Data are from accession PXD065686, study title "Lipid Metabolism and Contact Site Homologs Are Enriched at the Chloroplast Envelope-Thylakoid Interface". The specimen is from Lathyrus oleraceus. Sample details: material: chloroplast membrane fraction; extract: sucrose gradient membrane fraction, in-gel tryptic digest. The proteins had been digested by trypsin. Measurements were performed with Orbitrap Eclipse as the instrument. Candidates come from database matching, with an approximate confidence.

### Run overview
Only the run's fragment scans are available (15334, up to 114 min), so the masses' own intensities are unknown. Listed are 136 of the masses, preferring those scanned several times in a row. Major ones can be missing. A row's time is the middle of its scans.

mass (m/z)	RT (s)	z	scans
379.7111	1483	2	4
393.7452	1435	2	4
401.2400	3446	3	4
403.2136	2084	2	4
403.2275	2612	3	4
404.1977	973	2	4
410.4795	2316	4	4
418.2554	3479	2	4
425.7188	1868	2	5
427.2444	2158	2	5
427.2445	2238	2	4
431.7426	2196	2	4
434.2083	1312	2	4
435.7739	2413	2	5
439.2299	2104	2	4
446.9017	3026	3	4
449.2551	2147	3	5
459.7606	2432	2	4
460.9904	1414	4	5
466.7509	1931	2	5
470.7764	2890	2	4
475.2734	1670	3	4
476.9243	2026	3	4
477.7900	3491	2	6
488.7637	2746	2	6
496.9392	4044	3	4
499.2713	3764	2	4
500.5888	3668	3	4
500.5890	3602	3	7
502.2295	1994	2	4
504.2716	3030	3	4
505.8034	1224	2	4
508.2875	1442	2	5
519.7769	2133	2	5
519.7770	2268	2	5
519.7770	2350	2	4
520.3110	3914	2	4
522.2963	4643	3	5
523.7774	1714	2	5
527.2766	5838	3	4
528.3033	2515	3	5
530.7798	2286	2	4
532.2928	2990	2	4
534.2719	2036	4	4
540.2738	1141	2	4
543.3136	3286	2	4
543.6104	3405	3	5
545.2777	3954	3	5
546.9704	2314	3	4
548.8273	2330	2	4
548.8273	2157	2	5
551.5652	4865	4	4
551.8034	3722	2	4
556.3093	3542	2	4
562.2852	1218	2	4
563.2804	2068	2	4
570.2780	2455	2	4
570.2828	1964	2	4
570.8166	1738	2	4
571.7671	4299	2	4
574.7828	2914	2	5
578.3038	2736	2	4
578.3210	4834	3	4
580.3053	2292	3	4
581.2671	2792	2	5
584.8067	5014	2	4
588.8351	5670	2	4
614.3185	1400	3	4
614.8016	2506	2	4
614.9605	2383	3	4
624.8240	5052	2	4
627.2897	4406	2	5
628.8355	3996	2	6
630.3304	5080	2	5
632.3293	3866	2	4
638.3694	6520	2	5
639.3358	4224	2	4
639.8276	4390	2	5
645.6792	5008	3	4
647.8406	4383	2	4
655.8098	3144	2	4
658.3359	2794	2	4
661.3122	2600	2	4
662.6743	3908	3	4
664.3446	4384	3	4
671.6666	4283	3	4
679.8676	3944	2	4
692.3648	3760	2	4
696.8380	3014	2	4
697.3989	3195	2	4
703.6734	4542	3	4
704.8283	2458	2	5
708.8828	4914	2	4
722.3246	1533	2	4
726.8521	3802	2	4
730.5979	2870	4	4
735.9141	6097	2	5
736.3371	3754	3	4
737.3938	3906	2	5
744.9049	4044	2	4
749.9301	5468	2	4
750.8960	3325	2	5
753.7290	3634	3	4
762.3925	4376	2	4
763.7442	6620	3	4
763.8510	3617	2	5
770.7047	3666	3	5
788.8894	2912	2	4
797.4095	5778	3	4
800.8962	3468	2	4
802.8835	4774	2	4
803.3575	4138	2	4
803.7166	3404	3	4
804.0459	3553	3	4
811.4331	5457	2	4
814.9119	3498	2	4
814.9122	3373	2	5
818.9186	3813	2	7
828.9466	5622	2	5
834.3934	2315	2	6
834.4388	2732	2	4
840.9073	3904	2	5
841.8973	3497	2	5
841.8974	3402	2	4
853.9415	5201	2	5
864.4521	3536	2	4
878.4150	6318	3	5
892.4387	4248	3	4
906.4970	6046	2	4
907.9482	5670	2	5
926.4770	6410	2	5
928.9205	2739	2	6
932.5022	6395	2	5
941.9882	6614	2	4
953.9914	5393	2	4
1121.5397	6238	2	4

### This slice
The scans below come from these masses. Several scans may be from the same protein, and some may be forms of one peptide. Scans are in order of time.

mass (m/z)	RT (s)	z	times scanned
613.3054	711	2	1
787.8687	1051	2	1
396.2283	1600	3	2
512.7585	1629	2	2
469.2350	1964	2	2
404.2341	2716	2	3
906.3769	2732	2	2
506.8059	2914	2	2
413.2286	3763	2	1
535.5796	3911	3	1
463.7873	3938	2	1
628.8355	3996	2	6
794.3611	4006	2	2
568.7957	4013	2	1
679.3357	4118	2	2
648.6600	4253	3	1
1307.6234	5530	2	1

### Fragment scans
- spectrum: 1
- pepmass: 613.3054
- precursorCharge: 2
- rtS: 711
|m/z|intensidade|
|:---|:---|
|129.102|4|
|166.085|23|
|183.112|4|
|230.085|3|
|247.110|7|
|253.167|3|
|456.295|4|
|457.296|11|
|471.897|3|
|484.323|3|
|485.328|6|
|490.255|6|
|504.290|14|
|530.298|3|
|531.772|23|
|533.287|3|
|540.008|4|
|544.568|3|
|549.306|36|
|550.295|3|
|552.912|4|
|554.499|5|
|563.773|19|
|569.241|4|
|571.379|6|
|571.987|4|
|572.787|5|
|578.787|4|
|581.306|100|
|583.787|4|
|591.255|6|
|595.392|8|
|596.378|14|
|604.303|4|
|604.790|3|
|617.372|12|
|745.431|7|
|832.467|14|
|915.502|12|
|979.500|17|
First choice: VM[Oxidation]M[Oxidation]SQLSNRK
How sure: 99%
Annotated peaks: y1-H2O (129.102), b2-CH4SO (183.112), b2 (247.110), y8^2+ (490.255), y4 (504.290), y9-CH4SO^2+ (531.772), y9^2+ (563.773), precursor-CH4SO^2+ (581.306), precursor-H2O^2+ (604.303), precursor-NH3^2+ (604.790), y5 (617.372), y6 (745.431), y7 (832.467), y8-CH4SO (915.502), y8 (979.500)

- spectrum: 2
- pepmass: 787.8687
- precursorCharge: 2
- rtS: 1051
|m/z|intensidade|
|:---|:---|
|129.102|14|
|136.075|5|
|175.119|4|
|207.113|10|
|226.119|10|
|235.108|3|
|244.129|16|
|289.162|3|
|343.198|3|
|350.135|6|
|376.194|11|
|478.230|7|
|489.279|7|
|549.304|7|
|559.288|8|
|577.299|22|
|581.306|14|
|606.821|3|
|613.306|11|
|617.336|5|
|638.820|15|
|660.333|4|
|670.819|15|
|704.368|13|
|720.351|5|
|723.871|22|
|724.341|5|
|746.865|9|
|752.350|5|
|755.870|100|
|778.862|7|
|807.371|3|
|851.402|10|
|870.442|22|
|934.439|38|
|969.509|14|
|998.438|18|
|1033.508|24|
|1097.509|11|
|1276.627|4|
First choice: AYDKVM[Oxidation]M[Oxidation]SQLSNR
How sure: 99%
Annotated peaks: Imm-Y (136.075), y1 (175.119), a2 (207.113), b2 (235.108), y2 (289.162), int. DKV (343.198), b3 (350.135), y3 (376.194), b4 (478.230), y4 (489.279), a5 (549.304), b5-H2O (559.288), b5 (577.299), y10-CH4SO^2+ (581.306), y10^2+ (613.306), y5 (617.336), y11-CH4SO^2+ (638.820), b6-CH4SO (660.333), y11^2+ (670.819), y6 (704.368), y12-CH4SO^2+ (720.351), y12^2+ (752.350), precursor-CH4SO^2+ (755.870), precursor-H2O^2+ (778.862), b7-CH4SO (807.371), y7 (851.402), y8-CH4SO (934.439), y8 (998.438), y9-CH4SO (1033.508), y9 (1097.509), y11-CH4SO (1276.627)

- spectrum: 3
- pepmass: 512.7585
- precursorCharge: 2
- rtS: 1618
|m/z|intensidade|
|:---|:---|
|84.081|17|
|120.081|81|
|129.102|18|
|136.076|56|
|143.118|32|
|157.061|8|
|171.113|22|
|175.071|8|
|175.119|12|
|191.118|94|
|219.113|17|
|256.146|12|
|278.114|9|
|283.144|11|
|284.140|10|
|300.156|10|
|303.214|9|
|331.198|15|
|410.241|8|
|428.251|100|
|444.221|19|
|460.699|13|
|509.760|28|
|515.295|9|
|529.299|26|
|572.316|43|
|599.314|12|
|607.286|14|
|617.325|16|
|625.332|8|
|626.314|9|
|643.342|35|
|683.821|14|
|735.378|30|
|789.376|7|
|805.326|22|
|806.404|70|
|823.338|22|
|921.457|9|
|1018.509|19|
First choice: AFYNTPPSK
How sure: 99%
Annotated peaks: Imm-K-NH3 (84.081), Imm-F (120.081), y1-H2O (129.102), Imm-Y (136.076), a2 (191.118), b2 (219.113), y5-H2O^2+ (256.146), int. YN (278.114), y3 (331.198), y4-H2O (410.241), y4 (428.251), y5 (529.299), y6-H2O (625.332), y6-NH3 (626.314), y6 (643.342), y7-NH3 (789.376), y7 (806.404)

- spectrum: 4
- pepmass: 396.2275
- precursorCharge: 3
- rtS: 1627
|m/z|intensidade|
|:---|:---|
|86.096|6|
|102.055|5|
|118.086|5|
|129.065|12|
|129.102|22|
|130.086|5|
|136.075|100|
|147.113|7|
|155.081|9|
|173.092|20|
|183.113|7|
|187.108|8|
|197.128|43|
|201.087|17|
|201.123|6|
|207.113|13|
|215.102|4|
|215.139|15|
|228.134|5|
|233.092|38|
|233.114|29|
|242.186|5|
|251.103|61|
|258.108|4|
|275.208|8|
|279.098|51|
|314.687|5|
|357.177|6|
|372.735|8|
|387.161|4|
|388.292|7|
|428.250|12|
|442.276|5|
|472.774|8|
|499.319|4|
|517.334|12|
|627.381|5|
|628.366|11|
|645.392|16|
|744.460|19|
First choice: EIAEVQELKK
How sure: 99%
Annotated peaks: Imm-L/I (86.096), a1 (102.055), y1-H2O (129.102), y1-NH3 (130.086), y1 (147.113), a2 (215.139), y2 (275.208), y5-NH3^2+ (314.687), int. EVQ (357.177), y6^2+ (372.735), y3 (388.292), y7-H2O^2+ (428.250), y8^2+ (472.774), y4-H2O (499.319), y4 (517.334), y5-H2O (627.381), y5-NH3 (628.366), y5 (645.392), y6 (744.460)

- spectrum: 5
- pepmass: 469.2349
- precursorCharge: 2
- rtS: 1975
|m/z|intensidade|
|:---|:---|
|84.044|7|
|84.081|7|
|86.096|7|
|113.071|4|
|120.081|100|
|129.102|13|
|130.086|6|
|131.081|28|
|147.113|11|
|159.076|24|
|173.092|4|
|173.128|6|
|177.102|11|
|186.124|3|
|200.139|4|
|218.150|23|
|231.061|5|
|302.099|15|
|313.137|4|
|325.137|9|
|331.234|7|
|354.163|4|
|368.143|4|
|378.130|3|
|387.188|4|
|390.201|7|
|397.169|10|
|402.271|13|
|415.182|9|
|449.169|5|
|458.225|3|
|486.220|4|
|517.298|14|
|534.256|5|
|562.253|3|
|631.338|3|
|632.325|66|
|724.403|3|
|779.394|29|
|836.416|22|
First choice: TGDQIFEK
How sure: 25%
Annotated peaks: Imm-E-H2O (84.044), Imm-K-NH3 (84.081), Imm-L/I (86.096), Imm-F (120.081), y1-H2O (129.102), y1-NH3 (130.086), a2 (131.081), y1 (147.113), b2 (159.076), y6^2+ (390.201), y6 (779.394), y7 (836.416)
Apparently also in the isolation window: TGFNDAIAK (2+), giving y2 (218.150), y3 (331.234), y4 (402.271), y5 (517.298), y6 (631.338)

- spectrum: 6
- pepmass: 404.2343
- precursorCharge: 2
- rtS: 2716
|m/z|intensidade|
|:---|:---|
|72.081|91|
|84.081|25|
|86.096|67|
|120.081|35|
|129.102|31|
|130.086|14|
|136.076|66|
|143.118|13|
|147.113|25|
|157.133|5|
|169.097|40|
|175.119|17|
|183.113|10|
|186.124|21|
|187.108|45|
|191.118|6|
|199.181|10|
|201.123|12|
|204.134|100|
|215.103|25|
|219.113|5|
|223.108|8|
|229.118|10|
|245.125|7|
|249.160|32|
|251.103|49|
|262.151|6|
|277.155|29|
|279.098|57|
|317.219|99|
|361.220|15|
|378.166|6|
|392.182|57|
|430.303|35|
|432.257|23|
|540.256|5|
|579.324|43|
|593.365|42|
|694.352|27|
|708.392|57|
First choice: VDYLLGK
How sure: 99%
Annotated peaks: Imm-V (72.081), Imm-K-NH3 (84.081), Imm-L/I (86.096), y1-H2O (129.102), y1-NH3 (130.086), Imm-Y (136.076), y1 (147.113), y2-H2O (186.124), a2 (187.108), y2 (204.134), b2 (215.103), int. YL-CO (249.160), int. DY-CO (251.103), int. YL (277.155), int. DY (279.098), y3 (317.219), b3 (378.166), int. DYL (392.182), y4 (430.303), y5 (593.365), y6 (708.392)

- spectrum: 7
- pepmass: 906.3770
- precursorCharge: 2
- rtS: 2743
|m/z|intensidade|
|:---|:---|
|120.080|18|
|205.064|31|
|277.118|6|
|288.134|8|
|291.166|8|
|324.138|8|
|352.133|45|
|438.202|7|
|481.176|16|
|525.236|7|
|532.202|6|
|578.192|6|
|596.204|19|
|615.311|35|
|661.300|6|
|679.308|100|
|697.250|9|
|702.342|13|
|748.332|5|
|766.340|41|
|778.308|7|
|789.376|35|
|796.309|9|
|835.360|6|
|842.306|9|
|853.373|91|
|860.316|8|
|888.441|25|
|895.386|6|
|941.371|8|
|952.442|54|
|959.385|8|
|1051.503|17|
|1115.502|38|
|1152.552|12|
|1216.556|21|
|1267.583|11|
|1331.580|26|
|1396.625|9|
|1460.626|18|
First choice: M[Oxidation]GFEDTYVSSPGSM[Oxidation]SGK
How sure: 99%
Annotated peaks: Imm-F (120.080), b2 (205.064), int. FE (277.118), b3-CH4SO (288.134), y3 (291.166), a3 (324.138), b3 (352.133), y4 (438.202), b4 (481.176), y5 (525.236), b5-CH4SO (532.202), b5-H2O (578.192), b5 (596.204), y7-CH4SO (615.311), y7-H2O (661.300), y7 (679.308), b6 (697.250), y8-CH4SO (702.342), y8-H2O (748.332), y8 (766.340), y9-CH4SO (789.376), y9-H2O (835.360), b7-H2O (842.306), y9 (853.373), b7 (860.316), y10-CH4SO (888.441), b8-CH4SO (895.386), b8-H2O (941.371), y10 (952.442), b8 (959.385), y11-CH4SO (1051.503), y11 (1115.502), y12-CH4SO (1152.552), y12 (1216.556), y13-CH4SO (1267.583), y13 (1331.580), y14-CH4SO (1396.625), y14 (1460.626)

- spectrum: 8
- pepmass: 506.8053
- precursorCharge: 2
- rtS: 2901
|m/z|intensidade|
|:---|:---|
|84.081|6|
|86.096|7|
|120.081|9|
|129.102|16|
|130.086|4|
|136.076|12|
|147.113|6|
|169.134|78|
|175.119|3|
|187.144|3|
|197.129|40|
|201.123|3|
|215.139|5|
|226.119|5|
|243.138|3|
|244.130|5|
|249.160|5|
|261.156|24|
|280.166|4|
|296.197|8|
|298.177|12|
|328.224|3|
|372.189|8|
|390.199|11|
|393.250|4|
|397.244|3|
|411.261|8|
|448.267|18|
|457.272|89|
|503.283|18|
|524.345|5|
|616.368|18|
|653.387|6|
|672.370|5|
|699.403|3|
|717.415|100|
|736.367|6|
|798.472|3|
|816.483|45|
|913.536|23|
First choice: VPVTLLENK
How sure: 99%
Annotated peaks: Imm-K-NH3 (84.081), Imm-L/I (86.096), y1-H2O (129.102), y1-NH3 (130.086), y1 (147.113), a2 (169.134), int. TL-CO (187.144), b2 (197.129), int. VT (201.123), int. TL (215.139), y4-H2O^2+ (243.138), y2-NH3 (244.130), y2 (261.156), int. PVT-H2O (280.166), b3 (296.197), int. PVT (298.177), int. TLL (328.224), y3-H2O (372.189), y3 (390.199), b4 (397.244), int. PVTL (411.261), y8-H2O^2+ (448.267), y8^2+ (457.272), y4 (503.283), int. PVTLL (524.345), y5 (616.368), int. PVTLLE (653.387), y6-H2O (699.403), y6 (717.415), y7-H2O (798.472), y7 (816.483), y8 (913.536)

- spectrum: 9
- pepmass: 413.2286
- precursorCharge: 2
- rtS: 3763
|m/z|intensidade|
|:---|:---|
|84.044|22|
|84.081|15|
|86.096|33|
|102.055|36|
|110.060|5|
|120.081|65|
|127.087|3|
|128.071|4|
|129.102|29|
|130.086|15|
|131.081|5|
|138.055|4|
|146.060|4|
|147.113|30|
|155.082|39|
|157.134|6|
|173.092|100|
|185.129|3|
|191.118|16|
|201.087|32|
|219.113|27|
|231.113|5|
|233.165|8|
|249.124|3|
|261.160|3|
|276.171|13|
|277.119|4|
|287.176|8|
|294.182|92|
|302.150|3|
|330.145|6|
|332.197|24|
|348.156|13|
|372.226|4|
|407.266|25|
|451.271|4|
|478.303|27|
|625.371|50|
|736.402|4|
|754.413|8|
First choice: AEFAIFK
How sure: 99%
Annotated peaks: Imm-E-H2O (84.044), Imm-K-NH3 (84.081), Imm-L/I (86.096), Imm-E (102.055), Imm-F (120.081), y1-H2O (129.102), y1-NH3 (130.086), y1 (147.113), int. AI-CO (157.134), a2 (173.092), int. AI (185.129), int. FA-CO (191.118), b2 (201.087), int. FA (219.113), int. IF-CO (233.165), int. EF-CO (249.124), int. IF (261.160), y2-H2O (276.171), int. EF (277.119), y2 (294.182), b3-H2O (330.145), int. FAI (332.197), b3 (348.156), y3 (407.266), y4 (478.303), y5 (625.371), y6-H2O (736.402), y6 (754.413)

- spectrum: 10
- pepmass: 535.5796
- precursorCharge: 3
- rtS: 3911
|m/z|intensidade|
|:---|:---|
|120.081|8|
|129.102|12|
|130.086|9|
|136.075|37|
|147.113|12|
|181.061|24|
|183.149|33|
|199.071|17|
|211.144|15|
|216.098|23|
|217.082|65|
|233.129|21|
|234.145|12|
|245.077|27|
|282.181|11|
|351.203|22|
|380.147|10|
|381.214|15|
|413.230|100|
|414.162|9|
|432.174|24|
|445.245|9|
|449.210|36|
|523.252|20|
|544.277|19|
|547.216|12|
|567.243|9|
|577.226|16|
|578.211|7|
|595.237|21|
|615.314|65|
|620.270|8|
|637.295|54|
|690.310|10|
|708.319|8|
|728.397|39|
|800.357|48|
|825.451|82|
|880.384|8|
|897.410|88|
First choice: TNTDYLPYNGDGFK
How sure: 99%
Annotated peaks: Imm-F (120.081), y1-H2O (129.102), y1-NH3 (130.086), Imm-Y (136.075), y1 (147.113), int. LP-CO (183.149), b2-NH3 (199.071), int. LP (211.144), b2 (216.098), int. TD (217.082), y3 (351.203), int. TDY (380.147), b4-H2O (414.162), b4 (432.174), y8^2+ (449.210), y5 (523.252), int. PYNGD (547.216), a5 (567.243), b5-H2O (577.226), b5-NH3 (578.211), b5 (595.237), y6-NH3 (620.270), y6 (637.295), b6-H2O (690.310), b6 (708.319), y7 (800.357), y8-NH3 (880.384), y8 (897.410)
Apparently also in the isolation window: DEPLAYFSK (2+), giving y2 (234.145), b2 (245.077), y3 (381.214), y4 (544.277), y5 (615.314), y6 (728.397), y7 (825.451)

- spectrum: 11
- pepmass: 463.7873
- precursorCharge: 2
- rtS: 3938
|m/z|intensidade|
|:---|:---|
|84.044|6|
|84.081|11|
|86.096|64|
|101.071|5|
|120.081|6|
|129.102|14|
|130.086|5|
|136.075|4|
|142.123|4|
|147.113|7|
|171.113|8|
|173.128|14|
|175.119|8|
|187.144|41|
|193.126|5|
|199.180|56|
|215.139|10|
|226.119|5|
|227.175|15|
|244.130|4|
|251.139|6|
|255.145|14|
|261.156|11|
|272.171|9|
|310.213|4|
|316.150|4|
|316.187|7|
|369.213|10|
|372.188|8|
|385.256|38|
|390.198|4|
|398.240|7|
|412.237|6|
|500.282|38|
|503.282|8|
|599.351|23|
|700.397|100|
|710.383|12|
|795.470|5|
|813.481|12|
First choice: LLTVDLPR
How sure: 99%
Annotated peaks: Imm-L/I (86.096), y1 (175.119), int. LT-CO (187.144), a2 (199.180), int. LT (215.139), b2 (227.175), y2-NH3 (255.145), y2 (272.171), b3-H2O (310.213), int. TVD (316.150), y3 (385.256), y7-H2O^2+ (398.240), y4 (500.282), y5 (599.351), y6 (700.397), y7-H2O (795.470), y7 (813.481)

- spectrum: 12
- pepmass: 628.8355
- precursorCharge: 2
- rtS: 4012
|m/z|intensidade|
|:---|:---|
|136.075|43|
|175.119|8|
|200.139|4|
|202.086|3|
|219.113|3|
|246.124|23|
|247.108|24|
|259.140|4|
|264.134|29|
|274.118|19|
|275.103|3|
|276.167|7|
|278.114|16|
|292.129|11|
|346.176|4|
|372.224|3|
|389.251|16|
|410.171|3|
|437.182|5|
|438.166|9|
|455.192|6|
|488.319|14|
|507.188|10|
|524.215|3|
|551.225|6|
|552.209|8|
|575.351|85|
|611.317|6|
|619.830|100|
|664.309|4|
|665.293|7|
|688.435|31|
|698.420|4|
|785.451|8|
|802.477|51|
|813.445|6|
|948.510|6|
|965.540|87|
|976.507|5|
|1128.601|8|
First choice: QYYNISVLTR
How sure: 99%
Annotated peaks: Imm-Y (136.075), y1 (175.119), y2-NH3 (259.140), a2 (264.134), b2-H2O (274.118), b2-NH3 (275.103), y2 (276.167), int. YN (278.114), b2 (292.129), y3-NH3 (372.224), y3 (389.251), b3-H2O (437.182), b3-NH3 (438.166), b3 (455.192), y4 (488.319), b4-H2O (551.225), b4-NH3 (552.209), y5 (575.351), precursor-H2O^2+ (619.830), b5-H2O (664.309), b5-NH3 (665.293), y6 (688.435), y7-NH3 (785.451), y7 (802.477), y8-NH3 (948.510), y8 (965.540), y9 (1128.601)

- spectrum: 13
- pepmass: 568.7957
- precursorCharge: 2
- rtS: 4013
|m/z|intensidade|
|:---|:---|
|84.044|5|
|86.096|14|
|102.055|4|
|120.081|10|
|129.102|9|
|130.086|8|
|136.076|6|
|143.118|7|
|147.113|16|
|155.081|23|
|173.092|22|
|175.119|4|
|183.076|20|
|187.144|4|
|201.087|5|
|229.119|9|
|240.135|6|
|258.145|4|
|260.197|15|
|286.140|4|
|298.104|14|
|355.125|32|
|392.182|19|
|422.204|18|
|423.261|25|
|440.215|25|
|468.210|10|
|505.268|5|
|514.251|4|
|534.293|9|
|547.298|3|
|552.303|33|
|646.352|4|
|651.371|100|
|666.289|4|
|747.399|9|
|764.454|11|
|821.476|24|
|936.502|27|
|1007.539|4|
First choice: EADGIVEYLK
How sure: 99%
Annotated peaks: Imm-E-H2O (84.044), Imm-L/I (86.096), a1 (102.055), y1-H2O (129.102), y1-NH3 (130.086), Imm-Y (136.076), y1 (147.113), a2 (173.092), b2-H2O (183.076), b2 (201.087), int. VE (229.119), y2 (260.197), int. DGI (286.140), b3-H2O (298.104), b4-H2O (355.125), int. VEY (392.182), y3 (423.261), b5-H2O (468.210), int. IVEY (505.268), y4-H2O (534.293), y4 (552.303), y5 (651.371), y6 (764.454), y7 (821.476), y8 (936.502), y9 (1007.539)

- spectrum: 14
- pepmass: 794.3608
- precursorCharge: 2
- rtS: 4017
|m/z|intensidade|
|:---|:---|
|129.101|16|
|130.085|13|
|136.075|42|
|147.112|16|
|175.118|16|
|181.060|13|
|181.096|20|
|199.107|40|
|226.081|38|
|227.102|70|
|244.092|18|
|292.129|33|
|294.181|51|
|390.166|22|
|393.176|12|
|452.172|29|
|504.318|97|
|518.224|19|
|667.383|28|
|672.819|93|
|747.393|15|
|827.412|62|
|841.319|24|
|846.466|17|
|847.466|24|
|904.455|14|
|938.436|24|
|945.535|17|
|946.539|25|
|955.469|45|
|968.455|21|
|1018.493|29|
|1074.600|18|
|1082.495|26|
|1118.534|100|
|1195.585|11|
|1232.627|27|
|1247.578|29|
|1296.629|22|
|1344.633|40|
First choice: ENPEYQC[Carbamidomethyl]YPIFK
How sure: 99%
Annotated peaks: y1-H2O (129.101), y1-NH3 (130.085), Imm-Y (136.075), y1 (147.112), int. PE-CO (199.107), b2-H2O (226.081), int. PE (227.102), b2 (244.092), int. YQ (292.129), y2 (294.181), int. PEY (390.166), y4 (504.318), int. PEYQ (518.224), y5 (667.383), y10^2+ (672.819), y6 (827.412), int. PEYQC[Carbamidomethyl]Y (841.319), y7-NH3 (938.436), y7 (955.469), y8 (1118.534), y9 (1247.578), y10 (1344.633)

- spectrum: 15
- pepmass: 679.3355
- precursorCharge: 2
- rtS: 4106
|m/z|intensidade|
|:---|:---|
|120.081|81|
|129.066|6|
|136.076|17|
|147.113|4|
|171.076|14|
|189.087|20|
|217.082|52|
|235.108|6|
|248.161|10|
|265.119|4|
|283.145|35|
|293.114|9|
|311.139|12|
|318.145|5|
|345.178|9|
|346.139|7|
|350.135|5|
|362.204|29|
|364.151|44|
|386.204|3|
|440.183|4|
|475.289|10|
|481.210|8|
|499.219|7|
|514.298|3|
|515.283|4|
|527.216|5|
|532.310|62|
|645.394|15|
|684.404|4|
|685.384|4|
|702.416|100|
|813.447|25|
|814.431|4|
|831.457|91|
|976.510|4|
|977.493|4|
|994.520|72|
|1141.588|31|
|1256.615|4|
First choice: TDFYEGIGLNTK
How sure: 99%
Annotated peaks: Imm-F (120.081), Imm-Y (136.076), y1 (147.113), a2 (189.087), b2 (217.082), y2 (248.161), int. YE-CO (265.119), int. FY-CO (283.145), int. YE (293.114), int. FY (311.139), y3-NH3 (345.178), b3-H2O (346.139), int. YEG (350.135), y3 (362.204), b3 (364.151), int. GLNT (386.204), int. FYE (440.183), y4 (475.289), a4 (499.219), y5-H2O (514.298), y5-NH3 (515.283), b4 (527.216), y5 (532.310), y6 (645.394), y7-H2O (684.404), y7-NH3 (685.384), y7 (702.416), y8-H2O (813.447), y8-NH3 (814.431), y8 (831.457), y9-H2O (976.510), y9-NH3 (977.493), y9 (994.520), y10 (1141.588), y11 (1256.615)

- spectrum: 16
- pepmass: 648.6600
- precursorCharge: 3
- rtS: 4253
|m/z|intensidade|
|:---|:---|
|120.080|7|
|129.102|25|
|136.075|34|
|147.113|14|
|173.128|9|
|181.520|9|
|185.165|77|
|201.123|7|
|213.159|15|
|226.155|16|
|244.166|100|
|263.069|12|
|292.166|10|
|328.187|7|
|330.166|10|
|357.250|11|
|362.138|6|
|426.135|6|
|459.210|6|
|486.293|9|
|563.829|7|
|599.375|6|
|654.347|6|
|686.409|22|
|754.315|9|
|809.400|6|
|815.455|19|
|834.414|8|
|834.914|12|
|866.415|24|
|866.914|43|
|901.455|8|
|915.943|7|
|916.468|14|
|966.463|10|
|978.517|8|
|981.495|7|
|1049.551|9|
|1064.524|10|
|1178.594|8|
First choice: LVDM[Oxidation]YKEAYESIEIPK
How sure: 99%
Annotated peaks: y1-H2O (129.102), Imm-Y (136.075), y1 (147.113), int. SI-CO (173.128), a2 (185.165), int. SI (201.123), b2 (213.159), y2-H2O (226.155), y2 (244.166), int. DM[Oxidation] (263.069), int. YK (292.166), b3 (328.187), int. ESI (330.166), y3 (357.250), int. VDM[Oxidation] (362.138), int. DM[Oxidation]Y (426.135), int. ESIE (459.210), y4 (486.293), y5 (599.375), y6 (686.409), y7 (815.455), y14-CH4SO^2+ (834.414), y14-CH4SO^2+ 13C (834.914), y14^2+ (866.415), y14^2+ 13C (866.914), y15^2+ (915.943), b8 (966.463), y8 (978.517), y9 (1049.551), y10 (1178.594)

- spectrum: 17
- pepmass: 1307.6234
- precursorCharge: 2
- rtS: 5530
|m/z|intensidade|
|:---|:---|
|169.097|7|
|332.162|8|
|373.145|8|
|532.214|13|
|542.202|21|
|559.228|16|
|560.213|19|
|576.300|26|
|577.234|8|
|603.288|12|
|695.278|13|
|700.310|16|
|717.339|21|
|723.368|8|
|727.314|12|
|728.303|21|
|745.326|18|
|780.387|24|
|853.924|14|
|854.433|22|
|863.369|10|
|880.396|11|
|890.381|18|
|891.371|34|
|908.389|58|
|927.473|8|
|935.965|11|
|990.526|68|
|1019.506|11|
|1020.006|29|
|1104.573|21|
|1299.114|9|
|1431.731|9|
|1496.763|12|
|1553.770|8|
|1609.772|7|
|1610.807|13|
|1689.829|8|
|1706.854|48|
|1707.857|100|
First choice: GFGGSGNPAYPGGPFFNPLGFGKDEK
How sure: 90%
Annotated peaks: int. PA (169.097), int. PAY (332.162), b7-H2O (559.228), b7-NH3 (560.213), y5 (576.300), b7 (577.234), int. PFFNP (603.288), y6 (723.368), b9-H2O (727.314), b9-NH3 (728.303), b9 (745.326), y7 (780.387), y16^2+ (853.924), y16^2+ 13C (854.433), a10 (880.396), b10-H2O (890.381), b10-NH3 (891.371), b10 (908.389), y9 (990.526), y19^2+ (1019.506), y10 (1104.573), precursor-NH3^2+ (1299.114), y16-NH3 (1689.829), y16 (1706.854)

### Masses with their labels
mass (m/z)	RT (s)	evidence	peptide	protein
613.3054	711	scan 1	VM[Oxidation]M[Oxidation]SQLSNRK	Uncharacterized protein (A0A9D5AZ73)
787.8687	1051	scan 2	AYDKVM[Oxidation]M[Oxidation]SQLSNR	Uncharacterized protein (A0A9D5AZ73)
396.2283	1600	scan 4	EIAEVQELKK	ATP synthase subunit d, mitochondrial (A0A9D4WDD3)
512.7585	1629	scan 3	AFYNTPPSK	Photosynthetic NDH subunit of subcomplex B 2, chloroplastic (A0A9D4XZ08)
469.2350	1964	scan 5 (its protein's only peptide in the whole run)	TGDQIFEK (only a guess)	Transposase (A0A9D4X5W1), if the peptide is right (rests on one peptide)
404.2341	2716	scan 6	VDYLLGK	PSBP
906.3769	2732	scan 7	M[Oxidation]GFEDTYVSSPGSM[Oxidation]SGK	Photosynthetic NDH subunit of subcomplex B 2, chloroplastic (A0A9D4XZ08)
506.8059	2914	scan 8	VPVTLLENK	Photosynthetic NDH subunit of subcomplex B 2, chloroplastic (A0A9D4XZ08)
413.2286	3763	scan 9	AEFAIFK	Single-stranded DNA-binding protein why1 (A0A9D4YHY6)
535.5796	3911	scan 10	TNTDYLPYNGDGFK	PSBP
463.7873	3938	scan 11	LLTVDLPR	Uncharacterized protein (A0A9D4VRH8)
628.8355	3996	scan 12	QYYNISVLTR	PSBP
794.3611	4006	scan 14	ENPEYQC[Carbamidomethyl]YPIFK	magnesium-protoporphyrin IX monomethyl ester (oxidative) cyclase (A0A9D4XUV2)
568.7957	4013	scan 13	EADGIVEYLK	Protein disulfide-isomerase (A0A9D4WP68)
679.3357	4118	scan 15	TDFYEGIGLNTK	magnesium-protoporphyrin IX monomethyl ester (oxidative) cyclase (A0A9D4XUV2)
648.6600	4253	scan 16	LVDM[Oxidation]YKEAYESIEIPK	ATP synthase subunit d, mitochondrial (A0A9D4WDD3)
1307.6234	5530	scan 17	GFGGSGNPAYPGGPFFNPLGFGKDEK	lhca3

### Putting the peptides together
- Scans 1 and 2: 2 peptides of Uncharacterized protein (KIW84_030279, A0A9D5AZ73). These scans cover residues 169-182 of its 347 residues.
- Scans 3, 7 and 8: 3 peptides of Photosynthetic NDH subunit of subcomplex B 2, chloroplastic (KIW84_032995, A0A9D4XZ08). These scans cover residues 253-261, 276-284 and 301-317 of its 355 residues.
- Scans 4 and 16: 2 peptides of ATP synthase subunit d, mitochondrial (KIW84_065019, A0A9D4WDD3). These scans cover residues 75-90 and 127-136 of its 168 residues.
- Scans 6, 10 and 12: 3 peptides of Oxygen-evolving enhancer protein 2, chloroplastic (PSBP, P16059). These scans cover residues 87-100, 157-163 and 198-207 of its 259 residues.
- Scans 14 and 15: 2 peptides of magnesium-protoporphyrin IX monomethyl ester (oxidative) cyclase (KIW84_032779, A0A9D4XUV2). These scans cover residues 231-242 and 297-308 of its 404 residues.